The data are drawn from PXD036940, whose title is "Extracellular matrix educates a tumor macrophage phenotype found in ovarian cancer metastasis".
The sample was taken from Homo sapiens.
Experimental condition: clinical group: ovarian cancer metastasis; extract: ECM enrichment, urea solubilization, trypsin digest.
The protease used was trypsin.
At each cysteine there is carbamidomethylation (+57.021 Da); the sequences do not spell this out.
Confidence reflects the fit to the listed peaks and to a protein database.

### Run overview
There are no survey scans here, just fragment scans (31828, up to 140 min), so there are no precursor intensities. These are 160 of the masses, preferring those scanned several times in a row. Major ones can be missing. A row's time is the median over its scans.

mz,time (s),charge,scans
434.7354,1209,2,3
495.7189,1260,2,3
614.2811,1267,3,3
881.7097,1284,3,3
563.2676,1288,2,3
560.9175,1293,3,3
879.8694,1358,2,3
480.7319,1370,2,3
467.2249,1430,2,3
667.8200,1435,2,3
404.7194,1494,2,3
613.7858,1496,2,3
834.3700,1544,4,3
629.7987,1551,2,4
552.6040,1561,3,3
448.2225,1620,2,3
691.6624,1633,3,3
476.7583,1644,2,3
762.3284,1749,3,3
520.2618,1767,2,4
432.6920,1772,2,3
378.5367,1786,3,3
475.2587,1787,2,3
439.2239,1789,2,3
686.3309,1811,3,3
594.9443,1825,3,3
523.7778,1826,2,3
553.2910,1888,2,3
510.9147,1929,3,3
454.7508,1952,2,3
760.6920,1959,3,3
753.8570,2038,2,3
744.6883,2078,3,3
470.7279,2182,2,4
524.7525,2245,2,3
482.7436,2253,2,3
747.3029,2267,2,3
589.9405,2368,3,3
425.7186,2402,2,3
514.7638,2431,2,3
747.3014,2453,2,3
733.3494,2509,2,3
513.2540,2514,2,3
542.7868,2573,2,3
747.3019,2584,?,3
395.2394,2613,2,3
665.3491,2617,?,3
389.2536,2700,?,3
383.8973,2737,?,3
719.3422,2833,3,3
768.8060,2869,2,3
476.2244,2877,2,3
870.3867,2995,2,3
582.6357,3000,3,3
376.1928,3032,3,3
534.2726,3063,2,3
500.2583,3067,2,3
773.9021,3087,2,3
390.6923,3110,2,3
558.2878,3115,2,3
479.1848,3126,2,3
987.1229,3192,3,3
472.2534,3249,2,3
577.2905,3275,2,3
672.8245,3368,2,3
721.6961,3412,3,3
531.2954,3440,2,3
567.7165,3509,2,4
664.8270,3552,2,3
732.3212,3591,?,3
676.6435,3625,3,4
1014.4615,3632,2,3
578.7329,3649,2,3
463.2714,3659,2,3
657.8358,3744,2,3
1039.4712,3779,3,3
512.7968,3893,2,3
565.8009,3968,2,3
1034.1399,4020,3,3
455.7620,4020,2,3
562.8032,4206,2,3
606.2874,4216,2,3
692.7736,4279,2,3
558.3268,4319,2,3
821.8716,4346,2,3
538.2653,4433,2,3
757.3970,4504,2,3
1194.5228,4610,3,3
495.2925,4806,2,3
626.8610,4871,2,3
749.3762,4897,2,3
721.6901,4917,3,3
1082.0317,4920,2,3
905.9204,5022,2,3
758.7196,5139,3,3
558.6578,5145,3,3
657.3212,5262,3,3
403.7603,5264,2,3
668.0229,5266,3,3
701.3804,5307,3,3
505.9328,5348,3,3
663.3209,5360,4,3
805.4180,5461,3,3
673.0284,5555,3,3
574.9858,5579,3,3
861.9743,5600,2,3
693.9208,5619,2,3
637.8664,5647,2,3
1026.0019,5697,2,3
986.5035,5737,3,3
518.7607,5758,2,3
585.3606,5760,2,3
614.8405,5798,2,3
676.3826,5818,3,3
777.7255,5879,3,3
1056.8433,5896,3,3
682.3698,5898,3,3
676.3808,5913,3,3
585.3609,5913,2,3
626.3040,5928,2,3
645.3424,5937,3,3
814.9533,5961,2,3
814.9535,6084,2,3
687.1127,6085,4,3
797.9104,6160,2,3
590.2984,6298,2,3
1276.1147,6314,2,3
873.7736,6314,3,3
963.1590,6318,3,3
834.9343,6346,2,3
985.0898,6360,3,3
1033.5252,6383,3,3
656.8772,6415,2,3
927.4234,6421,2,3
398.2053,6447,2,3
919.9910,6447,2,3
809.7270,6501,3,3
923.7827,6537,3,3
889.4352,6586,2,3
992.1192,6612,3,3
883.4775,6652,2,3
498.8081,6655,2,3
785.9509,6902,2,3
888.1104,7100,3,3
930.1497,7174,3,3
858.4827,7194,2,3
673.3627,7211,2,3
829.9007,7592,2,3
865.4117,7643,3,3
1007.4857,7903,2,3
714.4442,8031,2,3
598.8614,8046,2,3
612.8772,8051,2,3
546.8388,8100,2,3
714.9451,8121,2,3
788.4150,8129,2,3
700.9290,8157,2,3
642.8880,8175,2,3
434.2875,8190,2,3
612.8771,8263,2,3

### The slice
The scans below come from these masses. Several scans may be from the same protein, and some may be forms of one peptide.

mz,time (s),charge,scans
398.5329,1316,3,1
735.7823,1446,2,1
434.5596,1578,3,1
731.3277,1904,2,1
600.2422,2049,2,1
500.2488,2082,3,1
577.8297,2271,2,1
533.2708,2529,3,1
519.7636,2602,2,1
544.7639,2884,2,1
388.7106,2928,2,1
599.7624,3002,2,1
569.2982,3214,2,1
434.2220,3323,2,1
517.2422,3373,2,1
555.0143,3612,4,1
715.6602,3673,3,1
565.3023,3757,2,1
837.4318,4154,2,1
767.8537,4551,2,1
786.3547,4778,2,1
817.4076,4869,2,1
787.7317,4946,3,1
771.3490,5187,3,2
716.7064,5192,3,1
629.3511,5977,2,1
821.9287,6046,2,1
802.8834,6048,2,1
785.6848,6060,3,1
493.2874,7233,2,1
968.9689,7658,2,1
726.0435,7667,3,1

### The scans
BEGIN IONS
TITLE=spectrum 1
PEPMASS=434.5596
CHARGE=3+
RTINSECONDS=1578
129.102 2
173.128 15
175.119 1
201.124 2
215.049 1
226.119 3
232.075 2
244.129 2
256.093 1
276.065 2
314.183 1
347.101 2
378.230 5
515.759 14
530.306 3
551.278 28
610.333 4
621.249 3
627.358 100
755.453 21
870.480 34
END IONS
Peptide: SIACDKPQQVR
Estimated confidence: confident
Not ruled out: none
Source protein: Collagen alpha-2(VI) chain (COL6A2, P12110)
Ion assignments: 173.128 [a2], 175.119 [y1], 201.124 [b2], 226.119 [int(PQ)], 232.075 [int(AC)], 244.129 [int(DK)], 276.065 [int(CD)], 314.183 [y5^2], 347.101 [int(ACD)], 378.230 [y6^2], 515.759 [y8^2], 530.306 [y4], 551.278 [y9^2], 610.333 [y5-NH3], 627.358 [y5], 755.453 [y6], 870.480 [y7]

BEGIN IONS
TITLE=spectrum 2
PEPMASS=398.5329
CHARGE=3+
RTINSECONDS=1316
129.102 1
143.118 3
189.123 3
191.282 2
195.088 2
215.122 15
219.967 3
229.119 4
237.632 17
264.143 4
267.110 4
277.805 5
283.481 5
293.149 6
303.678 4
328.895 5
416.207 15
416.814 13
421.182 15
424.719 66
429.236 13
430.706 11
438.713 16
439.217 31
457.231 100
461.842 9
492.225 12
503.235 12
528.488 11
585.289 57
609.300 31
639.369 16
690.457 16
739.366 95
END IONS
Peptide: RYHQPGHEAV
Estimated confidence: probable
Not ruled out: none
Source protein: CD151 antigen (CD151, P48509)
Ion assignments: 189.123 [y2], 195.088 [int(GH)], 229.119 [b3^2], 267.110 [int(HE)], 293.149 [b4^2], 421.182 [int(PGHE)], 429.236 [a3], 438.713 [b7^2], 439.217 [b3-H2O], 457.231 [b3], 503.235 [b8^2], 585.289 [b4], 609.300 [y6], 739.366 [b6]

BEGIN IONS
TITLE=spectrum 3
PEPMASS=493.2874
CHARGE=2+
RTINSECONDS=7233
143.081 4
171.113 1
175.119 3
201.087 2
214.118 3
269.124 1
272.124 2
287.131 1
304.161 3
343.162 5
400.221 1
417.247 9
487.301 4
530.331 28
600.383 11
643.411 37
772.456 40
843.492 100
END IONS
Peptide: AAEARGRVR
Estimated confidence: probable
Not ruled out: none
Source protein: Protein LKAAEAR1 (LKAAEAR1, Q8TD35)
Ion assignments: 143.081 [b2], 175.119 [y1], 201.087 [int(AE)], 272.124 [b3], 343.162 [b4], 643.411 [y5], 843.492 [y7]

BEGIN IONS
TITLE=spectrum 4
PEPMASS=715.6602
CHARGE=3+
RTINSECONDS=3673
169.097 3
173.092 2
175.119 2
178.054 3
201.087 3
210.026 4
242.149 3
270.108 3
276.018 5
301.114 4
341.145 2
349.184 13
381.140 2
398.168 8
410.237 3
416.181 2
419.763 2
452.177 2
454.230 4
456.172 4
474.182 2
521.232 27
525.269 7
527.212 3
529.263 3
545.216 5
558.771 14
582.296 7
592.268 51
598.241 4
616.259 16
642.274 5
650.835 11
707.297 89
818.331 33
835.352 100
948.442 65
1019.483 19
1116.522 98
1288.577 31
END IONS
Peptide: AESADAALQGDPALQDAGDSSR
Estimated confidence: confident
Not ruled out: none
Source protein: Glycophorin-C (GYPC, P04921)
Ion assignments: 169.097 [int(PA)], 173.092 [a2], 175.119 [y1], 201.087 [b2], 242.149 [int(LQ)], 270.108 [b3-H2O], 301.114 [int(QGD)], 341.145 [b4-H2O], 349.184 [y3], 398.168 [int(QGDP)], 410.237 [int(PALQ)], 456.172 [b5-H2O], 474.182 [b5], 521.232 [y5], 525.269 [int(PALQD)], 527.212 [b6-H2O], 545.216 [b6], 558.771 [y11^2], 592.268 [y6], 598.241 [b7-H2O], 616.259 [b7], 707.297 [y7], 818.331 [y8-NH3], 835.352 [y8], 948.442 [y9], 1019.483 [y10], 1116.522 [y11], 1288.577 [y13]

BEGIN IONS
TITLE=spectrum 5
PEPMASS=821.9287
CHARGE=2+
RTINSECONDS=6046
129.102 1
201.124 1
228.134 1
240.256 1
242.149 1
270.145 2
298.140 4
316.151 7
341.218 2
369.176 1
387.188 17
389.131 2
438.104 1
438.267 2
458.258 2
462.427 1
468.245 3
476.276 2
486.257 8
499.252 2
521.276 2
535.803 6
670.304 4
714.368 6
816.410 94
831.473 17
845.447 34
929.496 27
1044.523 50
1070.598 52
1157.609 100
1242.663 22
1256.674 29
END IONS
Peptide: DSLAVIDIPGADTLDK
Estimated confidence: probable
Not ruled out: none
Source protein: Long-chain-fatty-acid--CoA ligase 4 (ACSL4, O60488)
Ion assignments: 129.102 [y1-H2O], 201.124 [int(SL)], 298.140 [b3-H2O], 316.151 [b3], 369.176 [b4-H2O], 387.188 [b4], 458.258 [y4-H2O], 468.245 [b5-H2O], 476.276 [y4], 486.257 [b5], 714.368 [b7], 816.410 [y8], 929.496 [y9], 1044.523 [y10], 1157.609 [y11], 1256.674 [y12]

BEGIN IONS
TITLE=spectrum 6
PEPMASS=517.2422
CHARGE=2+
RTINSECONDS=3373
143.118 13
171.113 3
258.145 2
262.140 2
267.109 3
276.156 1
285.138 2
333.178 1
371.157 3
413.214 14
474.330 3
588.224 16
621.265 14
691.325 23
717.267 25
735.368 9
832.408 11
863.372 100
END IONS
Peptide: GIGDMFHEK
Estimated confidence: confident
Not ruled out: none
Source protein: Collagen alpha-2(VI) chain (COL6A2, P12110)
Ion assignments: 143.118 [a2], 171.113 [b2], 258.145 [y2-H2O], 267.109 [int(HE)], 276.156 [y2], 413.214 [y3], 621.265 [b6], 691.325 [y5], 863.372 [y7]

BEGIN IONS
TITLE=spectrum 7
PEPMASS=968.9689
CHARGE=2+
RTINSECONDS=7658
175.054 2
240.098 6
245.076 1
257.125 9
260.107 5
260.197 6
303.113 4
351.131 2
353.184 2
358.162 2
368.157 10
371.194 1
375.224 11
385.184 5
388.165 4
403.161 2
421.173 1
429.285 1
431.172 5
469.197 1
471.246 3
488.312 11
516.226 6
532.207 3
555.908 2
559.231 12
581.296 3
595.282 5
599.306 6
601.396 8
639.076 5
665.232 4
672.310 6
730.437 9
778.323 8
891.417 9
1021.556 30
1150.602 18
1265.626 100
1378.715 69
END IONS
Peptide: [+43.0058]-MQQQLDEYQELLDIK
Estimated confidence: probable
Not ruled out: none
Source protein: Prelamin-A/C (LMNA, P02545)
Ion assignments: 175.054 [b1], 245.076 [int(DE)], 257.125 [int(QQ)], 260.197 [y2], 303.113 [b2], 353.184 [int(QEL-H2O)], 358.162 [int(LDE)], 371.194 [int(QEL)], 375.224 [y3], 385.184 [int(QQQ)], 403.161 [int(EYQ-H2O)], 421.173 [int(EYQ)], 431.172 [b3], 471.246 [int(ELLD)], 488.312 [y4], 559.231 [b4], 601.396 [y5], 672.310 [b5], 730.437 [y6], 1021.556 [y8], 1150.602 [y9], 1265.626 [y10], 1378.715 [y11]

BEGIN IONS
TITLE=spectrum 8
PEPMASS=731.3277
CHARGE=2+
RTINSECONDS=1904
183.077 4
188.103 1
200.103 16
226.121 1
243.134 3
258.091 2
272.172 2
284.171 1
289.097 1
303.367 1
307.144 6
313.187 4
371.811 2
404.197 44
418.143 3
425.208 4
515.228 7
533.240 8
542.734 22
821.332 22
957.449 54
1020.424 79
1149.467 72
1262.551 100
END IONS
Peptide: AQLEAQCQEPCK
Estimated confidence: confident
Not ruled out: none
Source protein: Fibrinogen gamma chain (FGG, P02679)
Ion assignments: 183.077 [b2-NH3], 200.103 [b2], 243.134 [int(LE)], 258.091 [int(PC)], 289.097 [int(QC)], 307.144 [y2], 313.187 [b3], 404.197 [y3], 425.208 [b4-NH3], 515.228 [y4-H2O], 533.240 [y4], 821.332 [y6], 1020.424 [y8], 1149.467 [y9], 1262.551 [y10]

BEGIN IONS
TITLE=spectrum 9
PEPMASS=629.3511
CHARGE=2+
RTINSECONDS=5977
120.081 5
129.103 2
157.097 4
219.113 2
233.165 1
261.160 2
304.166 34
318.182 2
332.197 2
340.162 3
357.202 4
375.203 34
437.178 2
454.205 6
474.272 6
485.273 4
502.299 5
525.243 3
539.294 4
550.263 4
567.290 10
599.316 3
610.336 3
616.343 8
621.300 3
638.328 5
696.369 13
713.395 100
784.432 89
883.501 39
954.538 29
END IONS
Peptide: [+43.0058]-LFAVAPNQNLK
Estimated confidence: probable
Not ruled out: none
Source protein: Collagen alpha-2(VI) chain (COL6A2, P12110)
Ion assignments: 120.081 [Imm-F], 129.103 [a1], 157.097 [b1], 219.113 [int(FA)], 304.166 [b2], 318.182 [int(FAV)], 340.162 [int(PNQ)], 357.202 [y6^2], 375.203 [b3], 454.205 [int(PNQN)], 474.272 [b4], 485.273 [y4-NH3], 502.299 [y4], 567.290 [int(PNQNL)], 599.316 [y5-NH3], 616.343 [y5], 696.369 [y6-NH3], 713.395 [y6], 784.432 [y7], 883.501 [y8], 954.538 [y9]

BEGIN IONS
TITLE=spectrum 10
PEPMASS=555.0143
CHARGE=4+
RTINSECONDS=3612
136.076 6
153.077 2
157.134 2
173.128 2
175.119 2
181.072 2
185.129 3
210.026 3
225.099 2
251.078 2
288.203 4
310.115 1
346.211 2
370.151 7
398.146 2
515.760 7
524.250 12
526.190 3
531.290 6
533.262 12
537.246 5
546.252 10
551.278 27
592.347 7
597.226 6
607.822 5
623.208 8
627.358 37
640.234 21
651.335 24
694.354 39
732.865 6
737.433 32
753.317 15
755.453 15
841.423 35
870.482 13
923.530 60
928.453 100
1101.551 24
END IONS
Relative to scan 1, this peptide measures about 915.37 Da heavier. The peaks in common include that scan's y1, y5, y6, y7, y8^2 and y9^2.
Peptide: [+43.0058]-HESENLYSIACDKPQQVR
Estimated confidence: probable
Not ruled out: none
Source protein: Collagen alpha-2(VI) chain (COL6A2, P12110)
Ion assignments: 136.076 [Imm-Y], 153.077 [a1], 175.119 [y1], 181.072 [b1], 310.115 [b2], 515.760 [y8^2], 526.190 [b4], 551.278 [y9^2], 607.822 [y10^2], 623.208 [b5-NH3], 627.358 [y5], 640.234 [b5], 651.335 [y11^2], 732.865 [y12^2], 753.317 [b6], 755.453 [y6], 870.482 [y7], 1101.551 [y9]

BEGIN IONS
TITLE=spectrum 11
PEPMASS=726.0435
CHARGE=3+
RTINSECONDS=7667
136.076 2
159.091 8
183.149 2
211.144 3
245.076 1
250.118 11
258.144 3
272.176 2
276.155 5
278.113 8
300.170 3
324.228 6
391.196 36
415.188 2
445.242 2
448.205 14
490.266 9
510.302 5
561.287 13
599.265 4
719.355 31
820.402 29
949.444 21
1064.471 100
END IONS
Peptide: NYIVPILWLN[+0.9840]ETGTIGDEK
Estimated confidence: probable
Not ruled out: none
Source protein: Platelet glycoprotein 4 (CD36, P16671)
Ion assignments: 136.076 [Imm-Y], 159.091 [Imm-W], 183.149 [int(PI-CO)], 211.144 [int(PI)], 245.076 [int(N[+0.9840]E)], 250.118 [a2], 258.144 [y2-H2O], 272.176 [int(LW-CO)], 276.155 [y2], 278.113 [b2], 300.170 [int(LW)], 324.228 [int(PIL)], 391.196 [b3], 448.205 [y4], 490.266 [b4], 510.302 [int(PILW)], 561.287 [y5], 719.355 [y7], 820.402 [y8], 949.444 [y9], 1064.471 [y10]

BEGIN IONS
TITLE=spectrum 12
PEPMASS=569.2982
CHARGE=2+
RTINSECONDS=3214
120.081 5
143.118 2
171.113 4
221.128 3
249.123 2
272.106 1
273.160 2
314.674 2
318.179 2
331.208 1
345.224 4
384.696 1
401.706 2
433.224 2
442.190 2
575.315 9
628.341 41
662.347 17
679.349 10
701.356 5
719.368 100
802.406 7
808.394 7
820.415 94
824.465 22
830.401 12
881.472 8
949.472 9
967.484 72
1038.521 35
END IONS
Peptide: VAFTGSTEIGR
Estimated confidence: confident
Not ruled out: none
Source protein: Aldehyde dehydrogenase, mitochondrial (ALDH2, P05091)
Ion assignments: 120.081 [Imm-F], 143.118 [a2], 171.113 [b2], 221.128 [int(FT-CO)], 249.123 [int(FT)], 318.179 [b3], 345.224 [y3], 401.706 [y8-H2O^2], 575.315 [y5], 662.347 [y6], 701.356 [y7-H2O], 719.368 [y7], 802.406 [y8-H2O], 820.415 [y8], 949.472 [y9-H2O], 967.484 [y9], 1038.521 [y10]

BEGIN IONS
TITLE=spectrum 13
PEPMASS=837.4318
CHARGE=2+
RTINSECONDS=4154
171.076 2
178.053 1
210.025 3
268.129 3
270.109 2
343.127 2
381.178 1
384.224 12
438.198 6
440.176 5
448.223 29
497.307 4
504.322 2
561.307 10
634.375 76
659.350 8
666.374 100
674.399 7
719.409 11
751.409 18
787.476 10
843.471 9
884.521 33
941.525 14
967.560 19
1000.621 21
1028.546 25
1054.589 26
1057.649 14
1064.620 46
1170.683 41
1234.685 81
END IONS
Peptide: GDP[+15.9949]GPP[+15.9949]GPPPVILP[+15.9949]GMK
Estimated confidence: likely
Not ruled out: GDP[+15.9949]GPP[+15.9949]GPPPVILPGM[+15.9949]K [unlikely]
The doubt is over which residue is modified.
Source protein: Collagen alpha-2(IV) chain (COL4A2, P08572), if the peptide is right
Ion assignments for the first candidate: 171.076 [int(P[+15.9949]G)], 268.129 [int(P[+15.9949]GP)], 343.127 [b4], 381.178 [int(P[+15.9949]GPP[+15.9949])], 438.198 [int(P[+15.9949]GPP[+15.9949]G)], 440.176 [b5], 448.223 [y4], 504.322 [int(PPPVI)], 561.307 [y5], 666.374 [y13^2], 674.399 [y6], 751.409 [y15^2], 967.560 [y9], 1064.620 [y10], 1234.685 [y12]

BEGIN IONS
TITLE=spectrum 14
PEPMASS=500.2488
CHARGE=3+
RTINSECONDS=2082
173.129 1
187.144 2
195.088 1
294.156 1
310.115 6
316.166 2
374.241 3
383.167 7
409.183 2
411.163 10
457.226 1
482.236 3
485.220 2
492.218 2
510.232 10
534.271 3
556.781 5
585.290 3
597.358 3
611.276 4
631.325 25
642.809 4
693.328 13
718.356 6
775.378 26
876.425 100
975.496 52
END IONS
Peptide: ITDGHVTGSPCGGIK
Estimated confidence: confident
Not ruled out: none
Source protein: Collagen alpha-2(VI) chain (COL6A2, P12110)
Ion assignments: 187.144 [a2], 195.088 [int(GH)], 294.156 [int(GHV)], 310.115 [int(DGH)], 316.166 [y6^2], 374.241 [y4], 409.183 [int(DGHV)], 411.163 [int(TDGH)], 485.220 [int(PCGGI)], 534.271 [y5], 556.781 [y11^2], 585.290 [y12^2], 611.276 [b13-H2O^2], 631.325 [y6], 642.809 [y13^2], 693.328 [y14^2], 718.356 [y7], 775.378 [y8], 876.425 [y9], 975.496 [y10]

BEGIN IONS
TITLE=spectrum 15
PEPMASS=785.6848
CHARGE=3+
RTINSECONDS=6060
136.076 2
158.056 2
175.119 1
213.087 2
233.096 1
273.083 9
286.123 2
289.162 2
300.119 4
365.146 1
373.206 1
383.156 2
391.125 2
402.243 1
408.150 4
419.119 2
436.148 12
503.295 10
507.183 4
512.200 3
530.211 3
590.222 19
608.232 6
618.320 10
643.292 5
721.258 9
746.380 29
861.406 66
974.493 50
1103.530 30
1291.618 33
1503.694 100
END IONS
Peptide: [+43.0058]-NDYATMLPDSTEIDQDTINR
Estimated confidence: probable
Not ruled out: none
Source protein: Collagen alpha-2(VI) chain (COL6A2, P12110)
Ion assignments: 136.076 [Imm-Y], 158.056 [b1], 175.119 [y1], 213.087 [int(PD)], 233.096 [int(TM)], 273.083 [b2], 289.162 [y2], 300.119 [int(PDS)], 402.243 [y3], 408.150 [a3], 419.119 [b3-NH3], 436.148 [b3], 503.295 [y4], 507.183 [b4], 530.211 [int(PDSTE)], 590.222 [b5-H2O], 608.232 [b5], 618.320 [y5], 643.292 [int(PDSTEI)], 721.258 [b6-H2O], 746.380 [y6], 861.406 [y7], 974.493 [y8], 1103.530 [y9], 1291.618 [y11], 1503.694 [y13]

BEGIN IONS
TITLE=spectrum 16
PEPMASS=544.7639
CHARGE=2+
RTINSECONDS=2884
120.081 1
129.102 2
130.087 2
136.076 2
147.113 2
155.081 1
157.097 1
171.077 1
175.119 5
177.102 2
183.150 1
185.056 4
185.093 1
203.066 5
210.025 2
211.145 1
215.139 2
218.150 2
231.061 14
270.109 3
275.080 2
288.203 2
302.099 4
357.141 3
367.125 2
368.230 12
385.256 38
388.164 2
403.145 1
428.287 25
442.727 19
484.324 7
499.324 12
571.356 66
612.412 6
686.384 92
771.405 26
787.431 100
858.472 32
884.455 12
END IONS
Peptide: DN[+0.9840]ATDSVPLR
Estimated confidence: confident
Not ruled out: none
Source protein: Prolow-density lipoprotein receptor-related protein 1 (LRP1, Q07954)
Ion assignments: 175.119 [y1], 183.150 [int(PL-CO)], 203.066 [a2], 211.145 [int(PL)], 231.061 [b2], 288.203 [y2], 302.099 [b3], 368.230 [y3-NH3], 385.256 [y3], 403.145 [b4], 484.324 [y4], 571.356 [y5], 686.384 [y6], 787.431 [y7], 858.472 [y8]

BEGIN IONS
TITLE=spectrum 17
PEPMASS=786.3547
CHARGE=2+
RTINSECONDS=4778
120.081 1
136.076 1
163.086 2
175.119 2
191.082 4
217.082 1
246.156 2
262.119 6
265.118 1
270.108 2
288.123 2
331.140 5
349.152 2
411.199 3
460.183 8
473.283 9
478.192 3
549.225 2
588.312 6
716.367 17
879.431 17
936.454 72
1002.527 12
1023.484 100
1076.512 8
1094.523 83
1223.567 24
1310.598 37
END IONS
Peptide: [+43.0058]-FASEASGYQDNIAR
Estimated confidence: probable
Not ruled out: none
Source protein: Desmin (DES, P17661)
Ion assignments: 120.081 [Imm-F], 136.076 [Imm-Y], 163.086 [a1], 175.119 [y1], 191.082 [b1], 217.082 [int(SE)], 246.156 [y2], 262.119 [b2], 331.140 [b3-H2O], 349.152 [b3], 460.183 [b4-H2O], 473.283 [y4], 478.192 [b4], 549.225 [b5], 588.312 [y5], 716.367 [y6], 879.431 [y7], 936.454 [y8], 1023.484 [y9], 1076.512 [y10-H2O], 1094.523 [y10], 1223.567 [y11], 1310.598 [y12]

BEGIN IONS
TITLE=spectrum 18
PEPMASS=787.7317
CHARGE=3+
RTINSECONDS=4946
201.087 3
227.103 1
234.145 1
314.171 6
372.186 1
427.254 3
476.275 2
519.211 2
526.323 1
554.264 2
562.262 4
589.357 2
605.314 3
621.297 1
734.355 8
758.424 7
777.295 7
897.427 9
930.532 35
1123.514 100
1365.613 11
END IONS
Peptide: AELLVSQGVVNQPEYEEEISK
Estimated confidence: confident
Not ruled out: none
Source protein: 2-oxoglutarate dehydrogenase complex component E1 (OGDH, Q02218)
Ion assignments: 201.087 [b2], 227.103 [int(PE)], 234.145 [y2], 314.171 [b3], 372.186 [int(VSQG)], 427.254 [b4], 476.275 [y4], 519.211 [int(PEYE)], 526.323 [b5], 562.262 [y9^2], 605.314 [y5], 734.355 [y6], 777.295 [int(PEYEEE)], 897.427 [y7], 1123.514 [y9], 1365.613 [y11]

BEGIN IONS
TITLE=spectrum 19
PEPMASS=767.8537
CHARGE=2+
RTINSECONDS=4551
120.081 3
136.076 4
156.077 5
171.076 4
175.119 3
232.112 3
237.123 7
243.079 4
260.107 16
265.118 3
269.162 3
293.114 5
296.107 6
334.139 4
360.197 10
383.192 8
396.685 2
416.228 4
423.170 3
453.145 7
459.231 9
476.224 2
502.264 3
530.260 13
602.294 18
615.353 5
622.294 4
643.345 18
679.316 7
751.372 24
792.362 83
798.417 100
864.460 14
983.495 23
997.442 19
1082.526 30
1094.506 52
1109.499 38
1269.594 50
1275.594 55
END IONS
Peptide: VCYEGQPVGEFIH
Estimated confidence: confident
Not ruled out: none
Source protein: Glycerol-3-phosphate dehydrogenase [NAD(+)], cytoplasmic (GPD1, P21695)
Ion assignments: 120.081 [Imm-F], 136.076 [Imm-Y], 156.077 [y1], 232.112 [a2], 260.107 [b2], 265.118 [int(YE-CO)], 269.162 [y2], 293.114 [int(YE)], 334.139 [int(GEF)], 383.192 [int(PVGE)], 416.228 [y3], 423.170 [b3], 453.145 [int(CYE)], 530.260 [int(PVGEF)], 602.294 [y5], 643.345 [int(PVGEFI)], 798.417 [y7], 983.495 [y9], 1275.594 [y11]

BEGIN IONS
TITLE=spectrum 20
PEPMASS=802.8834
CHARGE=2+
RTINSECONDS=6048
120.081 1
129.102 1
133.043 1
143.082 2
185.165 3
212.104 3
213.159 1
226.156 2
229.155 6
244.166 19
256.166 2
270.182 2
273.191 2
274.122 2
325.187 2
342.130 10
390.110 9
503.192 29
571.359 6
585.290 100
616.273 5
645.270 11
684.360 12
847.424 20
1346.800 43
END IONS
Peptide: [+43.0058]-VLCGGDIYVPEDPK
Estimated confidence: probable
Not ruled out: none
Source protein: 4-trimethylaminobutyraldehyde dehydrogenase (ALDH9A1, P49189)
Ion assignments: 129.102 [y1-H2O], 133.043 [Imm-C(cam)], 143.082 [b1], 226.156 [y2-H2O], 244.166 [y2], 256.166 [b2], 274.122 [int(LC)], 342.130 [int(PED)], 390.110 [int(CGGD)], 585.290 [y5], 645.270 [b6], 684.360 [y6], 847.424 [y7]

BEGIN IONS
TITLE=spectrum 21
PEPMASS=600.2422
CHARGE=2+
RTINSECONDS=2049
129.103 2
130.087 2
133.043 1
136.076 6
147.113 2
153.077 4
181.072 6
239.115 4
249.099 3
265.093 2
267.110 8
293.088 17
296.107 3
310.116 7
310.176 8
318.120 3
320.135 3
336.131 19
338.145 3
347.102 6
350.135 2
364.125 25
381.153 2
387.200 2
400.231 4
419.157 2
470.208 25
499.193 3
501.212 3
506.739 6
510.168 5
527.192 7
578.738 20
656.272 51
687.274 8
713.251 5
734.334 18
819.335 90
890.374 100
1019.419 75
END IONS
Peptide: [+43.0058]-HEAYGECYK
Estimated confidence: probable
Not ruled out: none
Source protein: Collagen alpha-2(VI) chain (COL6A2, P12110)
Ion assignments: 129.103 [y1-H2O], 130.087 [y1-NH3], 133.043 [Imm-C(cam)], 136.076 [Imm-Y], 147.113 [y1], 153.077 [a1], 181.072 [b1], 310.116 [b2], 310.176 [y2], 347.102 [int(GEC)], 350.135 [int(YGE)], 381.153 [b3], 470.208 [y3], 510.168 [int(YGEC)], 527.192 [b8^2], 656.272 [y5], 819.335 [y6], 890.374 [y7], 1019.419 [y8]

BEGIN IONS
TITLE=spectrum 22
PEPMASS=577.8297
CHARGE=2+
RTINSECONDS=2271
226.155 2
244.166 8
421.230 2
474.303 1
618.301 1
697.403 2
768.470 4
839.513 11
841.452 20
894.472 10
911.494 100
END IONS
Peptide: no confident match

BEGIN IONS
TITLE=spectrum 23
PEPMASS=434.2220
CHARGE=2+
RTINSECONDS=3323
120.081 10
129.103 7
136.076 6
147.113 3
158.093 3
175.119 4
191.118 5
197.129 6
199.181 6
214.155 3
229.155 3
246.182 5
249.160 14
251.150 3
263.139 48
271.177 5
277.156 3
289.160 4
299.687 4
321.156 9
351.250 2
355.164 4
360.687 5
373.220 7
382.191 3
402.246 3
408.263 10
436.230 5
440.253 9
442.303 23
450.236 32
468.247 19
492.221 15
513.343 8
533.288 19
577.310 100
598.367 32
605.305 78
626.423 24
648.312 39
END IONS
Peptide: none found

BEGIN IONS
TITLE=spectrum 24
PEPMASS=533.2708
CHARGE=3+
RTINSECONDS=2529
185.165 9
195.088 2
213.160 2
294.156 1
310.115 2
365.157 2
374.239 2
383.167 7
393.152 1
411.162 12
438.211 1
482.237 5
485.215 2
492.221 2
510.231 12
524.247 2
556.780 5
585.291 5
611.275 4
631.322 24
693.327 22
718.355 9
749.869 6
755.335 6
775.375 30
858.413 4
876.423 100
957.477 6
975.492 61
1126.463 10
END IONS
Compared with scan 14, this peptide measures about 99.07 Da heavier. The peaks in common include scan 14's y6, y7, y8, y9, y10, y11^2, y12^2 and y14^2.
Peptide: VITDGHVTGSPCGGIK
Estimated confidence: confident
Not ruled out: none
Source protein: Collagen alpha-2(VI) chain (COL6A2, P12110)
Ion assignments: 185.165 [a2], 195.088 [int(GH)], 213.160 [b2], 294.156 [int(GHV)], 310.115 [int(DGH)], 374.239 [y4], 411.162 [int(TDGH)], 485.215 [int(PCGGI)], 556.780 [y11^2], 585.291 [y12^2], 631.322 [y6], 693.327 [y14^2], 718.355 [y7], 749.869 [y15^2], 775.375 [y8], 858.413 [y9-H2O], 876.423 [y9], 957.477 [y10-H2O], 975.492 [y10]

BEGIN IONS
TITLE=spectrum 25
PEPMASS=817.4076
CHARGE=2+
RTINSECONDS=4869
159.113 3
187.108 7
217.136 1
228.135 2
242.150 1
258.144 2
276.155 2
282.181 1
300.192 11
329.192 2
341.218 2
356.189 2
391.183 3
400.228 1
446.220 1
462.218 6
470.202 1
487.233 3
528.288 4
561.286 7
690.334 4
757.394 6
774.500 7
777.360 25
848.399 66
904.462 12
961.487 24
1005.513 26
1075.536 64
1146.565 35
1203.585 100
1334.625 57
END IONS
Peptide: SVLMGANIASEVADEK
Estimated confidence: confident
Not ruled out: none
Source protein: Glycerol-3-phosphate dehydrogenase [NAD(+)], cytoplasmic (GPD1, P21695)
Ion assignments: 159.113 [a2], 187.108 [b2], 228.135 [int(NI)], 258.144 [y2-H2O], 276.155 [y2], 282.181 [b3-H2O], 300.192 [b3], 391.183 [y3], 462.218 [y4], 561.286 [y5], 690.334 [y6], 777.360 [y7], 848.399 [y8], 961.487 [y9], 1075.536 [y10], 1146.565 [y11], 1203.585 [y12], 1334.625 [y13]

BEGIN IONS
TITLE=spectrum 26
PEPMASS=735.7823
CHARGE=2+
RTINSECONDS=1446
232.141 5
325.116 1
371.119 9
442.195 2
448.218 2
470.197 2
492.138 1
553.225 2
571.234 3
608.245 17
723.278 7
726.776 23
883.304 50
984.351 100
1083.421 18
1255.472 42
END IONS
Peptide: QSGDVTCN[+0.9840]CTDGR
Estimated confidence: confident
Not ruled out: none
Source protein: Prolow-density lipoprotein receptor-related protein 1 (LRP1, Q07954)
Ion assignments: 232.141 [y2], 371.119 [b4-NH3], 448.218 [y4], 492.138 [int(N[+0.9840]CTD)], 571.234 [b6-NH3], 608.245 [y5], 723.278 [y6], 726.776 [precursor-H2O^2], 883.304 [y7], 984.351 [y8], 1083.421 [y9], 1255.472 [y11]

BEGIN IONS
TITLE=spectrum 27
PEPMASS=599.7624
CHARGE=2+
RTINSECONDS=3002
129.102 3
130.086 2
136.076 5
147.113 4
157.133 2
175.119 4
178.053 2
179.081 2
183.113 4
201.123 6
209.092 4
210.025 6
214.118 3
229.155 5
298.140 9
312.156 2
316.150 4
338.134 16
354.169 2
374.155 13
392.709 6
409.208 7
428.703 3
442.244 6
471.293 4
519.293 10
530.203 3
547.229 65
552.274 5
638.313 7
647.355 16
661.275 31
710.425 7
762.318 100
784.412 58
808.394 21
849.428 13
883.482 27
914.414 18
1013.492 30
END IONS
Peptide: [-17.0265]-QPEVTNPCDR
Estimated confidence: confident
Not ruled out: none
Source protein: Prolow-density lipoprotein receptor-related protein 1 (LRP1, Q07954)
Ion assignments: 175.119 [y1], 183.113 [int(VT-H2O)], 201.123 [int(VT)], 209.092 [b2], 338.134 [b3], 530.203 [y4-NH3], 547.229 [y4], 638.313 [int(PEVTNP)], 661.275 [y5], 762.318 [y6]

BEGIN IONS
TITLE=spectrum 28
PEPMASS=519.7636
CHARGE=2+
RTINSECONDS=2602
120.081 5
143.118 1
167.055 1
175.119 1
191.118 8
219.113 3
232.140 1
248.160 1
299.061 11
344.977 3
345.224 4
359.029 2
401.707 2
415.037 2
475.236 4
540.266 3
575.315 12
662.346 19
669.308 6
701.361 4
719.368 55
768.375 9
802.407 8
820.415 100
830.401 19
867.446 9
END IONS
Relative to scan 12, this peptide measures about 99.07 Da lighter. Recurring here: that scan's y3, y5, y6, y7 and y8. Moved by the same mass: scan 12's b3 to 219.113 (b2 here).
Peptide: AFTGSTEIGR
Estimated confidence: confident
Not ruled out: none
Source protein: Aldehyde dehydrogenase, mitochondrial (ALDH2, P05091)
Ion assignments: 120.081 [Imm-F], 175.119 [y1], 191.118 [a2], 219.113 [b2], 232.140 [y2], 345.224 [y3], 401.707 [y8-H2O^2], 475.236 [y9-H2O^2], 575.315 [y5], 662.346 [y6], 701.361 [y7-H2O], 719.368 [y7], 802.407 [y8-H2O], 820.415 [y8]

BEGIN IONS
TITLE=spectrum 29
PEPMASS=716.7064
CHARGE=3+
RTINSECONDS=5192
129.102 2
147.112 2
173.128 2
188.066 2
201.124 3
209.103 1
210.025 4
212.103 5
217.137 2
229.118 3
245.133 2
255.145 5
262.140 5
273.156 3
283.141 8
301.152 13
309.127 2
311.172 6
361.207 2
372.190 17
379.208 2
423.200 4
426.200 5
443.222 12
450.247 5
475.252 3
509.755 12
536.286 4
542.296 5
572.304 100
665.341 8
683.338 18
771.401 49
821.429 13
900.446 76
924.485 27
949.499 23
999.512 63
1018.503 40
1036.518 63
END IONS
Peptide: [+43.0058]-GSLAAVAHAQSLVEAQPNVDK
Estimated confidence: probable
Not ruled out: none
Source protein: 2-oxoglutarate dehydrogenase complex component E1 (OGDH, Q02218)
Ion assignments: 129.102 [y1-H2O], 147.112 [y1], 173.128 [int(SL-CO)], 188.066 [b2], 201.124 [int(SL)], 209.103 [int(AH)], 212.103 [int(PN)], 229.118 [int(VE)], 262.140 [y2], 273.156 [a3], 283.141 [b3-H2O], 301.152 [b3], 311.172 [int(PNV)], 361.207 [y3], 372.190 [b4], 379.208 [int(AVAH)], 426.200 [int(EAQP)], 443.222 [b5], 475.252 [y4], 509.755 [b11-H2O^2], 542.296 [b6], 572.304 [y5], 683.338 [y6-NH3], 771.401 [y7], 821.429 [b9], 900.446 [y8], 924.485 [y18^2], 999.512 [y9], 1018.503 [b11-H2O], 1036.518 [b11]

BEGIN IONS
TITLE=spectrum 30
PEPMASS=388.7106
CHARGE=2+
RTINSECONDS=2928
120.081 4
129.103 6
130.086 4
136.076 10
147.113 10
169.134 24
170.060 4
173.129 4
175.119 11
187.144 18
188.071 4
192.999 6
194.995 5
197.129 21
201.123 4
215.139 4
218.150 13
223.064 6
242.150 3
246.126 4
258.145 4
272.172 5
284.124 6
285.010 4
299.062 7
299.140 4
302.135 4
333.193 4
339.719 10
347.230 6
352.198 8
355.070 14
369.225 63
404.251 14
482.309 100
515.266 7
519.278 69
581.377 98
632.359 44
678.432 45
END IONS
Peptide: [+43.0058]-TLDSVAK
Estimated confidence: likely
Not ruled out: none
Source protein: Prelamin-A/C (LMNA, P02545), if the peptide is right
Ion assignments: 129.103 [y1-H2O], 130.086 [y1-NH3], 147.113 [y1], 201.123 [y2-NH3], 218.150 [y2], 258.145 [b2], 284.124 [int(DSV-H2O)], 302.135 [int(DSV)], 404.251 [y4], 519.278 [y5], 632.359 [y6]

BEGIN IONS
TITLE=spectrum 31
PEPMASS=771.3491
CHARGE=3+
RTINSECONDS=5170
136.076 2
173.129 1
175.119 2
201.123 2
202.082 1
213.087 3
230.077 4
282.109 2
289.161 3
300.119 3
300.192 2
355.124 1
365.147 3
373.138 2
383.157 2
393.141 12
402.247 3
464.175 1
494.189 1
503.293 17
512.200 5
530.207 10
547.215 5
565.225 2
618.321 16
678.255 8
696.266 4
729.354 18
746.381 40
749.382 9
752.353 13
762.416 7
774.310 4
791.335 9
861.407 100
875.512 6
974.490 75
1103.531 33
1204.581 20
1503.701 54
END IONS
Against scan 15, the neutral mass is about 43.01 Da lighter. Recurring here: scan 15's y3, y4, y5, y6, y7, y8, y9 and y13. Shifted by that mass: that scan's b2 to 230.077, b3 to 393.141, b4 to 464.175, b5 to 565.225.
Peptide: NDYATMLPDSTEIDQDTINR
Estimated confidence: confident
Not ruled out: none
Source protein: Collagen alpha-2(VI) chain (COL6A2, P12110)
Ion assignments: 136.076 [Imm-Y], 175.119 [y1], 202.082 [a2], 213.087 [int(PD)], 230.077 [b2], 282.109 [int(PDS-H2O)], 289.161 [y2], 300.119 [int(PDS)], 365.147 [a3], 393.141 [b3], 402.247 [y3], 464.175 [b4], 503.293 [y4], 530.207 [int(PDSTE)], 547.215 [b5-H2O], 565.225 [b5], 618.321 [y5], 678.255 [b6-H2O], 696.266 [b6], 729.354 [y6-NH3], 746.381 [y6], 752.353 [y13^2], 791.335 [b7-H2O], 861.407 [y7], 974.490 [y8], 1103.531 [y9], 1204.581 [y10], 1503.701 [y13]

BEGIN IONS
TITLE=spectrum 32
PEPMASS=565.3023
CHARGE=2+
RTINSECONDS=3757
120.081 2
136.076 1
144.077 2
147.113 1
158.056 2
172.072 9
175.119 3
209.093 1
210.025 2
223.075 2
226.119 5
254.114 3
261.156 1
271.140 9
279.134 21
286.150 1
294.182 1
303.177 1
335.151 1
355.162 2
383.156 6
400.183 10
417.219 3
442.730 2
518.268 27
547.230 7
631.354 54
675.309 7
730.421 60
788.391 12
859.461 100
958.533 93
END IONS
Peptide: [+43.0058]-QVEVLTNQR
Estimated confidence: probable
Not ruled out: none
Source protein: Desmin (DES, P17661)
Ion assignments: 144.077 [a1], 172.072 [b1], 175.119 [y1], 254.114 [b2-NH3], 271.140 [b2], 286.150 [y2-NH3], 303.177 [y2], 383.156 [b3-NH3], 400.183 [b3], 417.219 [y3], 518.268 [y4], 631.354 [y5], 730.421 [y6], 859.461 [y7], 958.533 [y8]

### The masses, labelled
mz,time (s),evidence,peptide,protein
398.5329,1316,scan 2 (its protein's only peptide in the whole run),RYHQPGHEAV,CD151 (rests on one peptide)
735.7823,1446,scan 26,QSGDVTCN[+0.9840]CTDGR,LRP1
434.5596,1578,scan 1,SIACDKPQQVR,COL6A2
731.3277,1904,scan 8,AQLEAQCQEPCK,FGG
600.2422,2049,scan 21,[+43.0058]-HEAYGECYK,COL6A2
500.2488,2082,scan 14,ITDGHVTGSPCGGIK,COL6A2
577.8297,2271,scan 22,unassigned,-
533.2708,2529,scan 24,VITDGHVTGSPCGGIK,COL6A2
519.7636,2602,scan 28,AFTGSTEIGR,ALDH2
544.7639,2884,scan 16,DN[+0.9840]ATDSVPLR,LRP1
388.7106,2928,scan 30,[+43.0058]-TLDSVAK (uncertain),"LMNA, if the peptide is right"
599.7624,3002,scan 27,[-17.0265]-QPEVTNPCDR,LRP1
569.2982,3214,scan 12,VAFTGSTEIGR,ALDH2
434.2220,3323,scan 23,unassigned,-
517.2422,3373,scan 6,GIGDMFHEK,COL6A2
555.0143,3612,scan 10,[+43.0058]-HESENLYSIACDKPQQVR,COL6A2
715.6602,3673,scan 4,AESADAALQGDPALQDAGDSSR,GYPC
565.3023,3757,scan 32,[+43.0058]-QVEVLTNQR,DES
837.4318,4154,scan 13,GDP[+15.9949]GPP[+15.9949]GPPPVILP[+15.9949]GMK (uncertain),"COL4A2, if the peptide is right"
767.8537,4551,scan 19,VCYEGQPVGEFIH,GPD1
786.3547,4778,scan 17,[+43.0058]-FASEASGYQDNIAR,DES
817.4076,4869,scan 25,SVLMGANIASEVADEK,GPD1
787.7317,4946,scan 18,AELLVSQGVVNQPEYEEEISK,OGDH
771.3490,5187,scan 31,NDYATMLPDSTEIDQDTINR,COL6A2
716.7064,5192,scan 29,[+43.0058]-GSLAAVAHAQSLVEAQPNVDK,OGDH
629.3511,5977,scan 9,[+43.0058]-LFAVAPNQNLK,COL6A2
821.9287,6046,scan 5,DSLAVIDIPGADTLDK,ACSL4
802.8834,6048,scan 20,[+43.0058]-VLCGGDIYVPEDPK,ALDH9A1
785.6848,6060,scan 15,[+43.0058]-NDYATMLPDSTEIDQDTINR,COL6A2
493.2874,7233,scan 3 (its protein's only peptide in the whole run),AAEARGRVR,LKAAEAR1 (rests on one peptide)
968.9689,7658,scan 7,[+43.0058]-MQQQLDEYQELLDIK,LMNA
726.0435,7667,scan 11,NYIVPILWLN[+0.9840]ETGTIGDEK,CD36

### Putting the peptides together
- Scans 1, 6, 9, 10, 14, 15, 21, 24 and 31: 8 peptides of Collagen alpha-2(VI) chain (COL6A2, P12110). These scans cover residues 159-174, 187-197, 214-233, 240-248 and 758-784 of its 1019 residues.
- Scans 12 and 28: 2 peptides of Aldehyde dehydrogenase, mitochondrial (ALDH2, P05091). These scans cover residues 258-268 of its 517 residues.
- Scans 16, 26 and 27: 3 peptides of Prolow-density lipoprotein receptor-related protein 1 (LRP1, Q07954). These scans cover residues 2126-2135, 4144-4153 and 4357-4369 of its 4544 residues.
- Scans 17 and 32: 2 peptides of Desmin (DES, P17661). These scans cover residues 165-173 and 356-369 of its 470 residues.
- Scans 18 and 29: 2 peptides of 2-oxoglutarate dehydrogenase complex component E1 (OGDH, Q02218). These scans cover residues 102-122 and 541-561 of its 1023 residues.
- Scans 19 and 25: 2 peptides of Glycerol-3-phosphate dehydrogenase [NAD(+)], cytoplasmic (GPD1, P21695). These scans cover residues 145-160 and 328-340 of its 349 residues.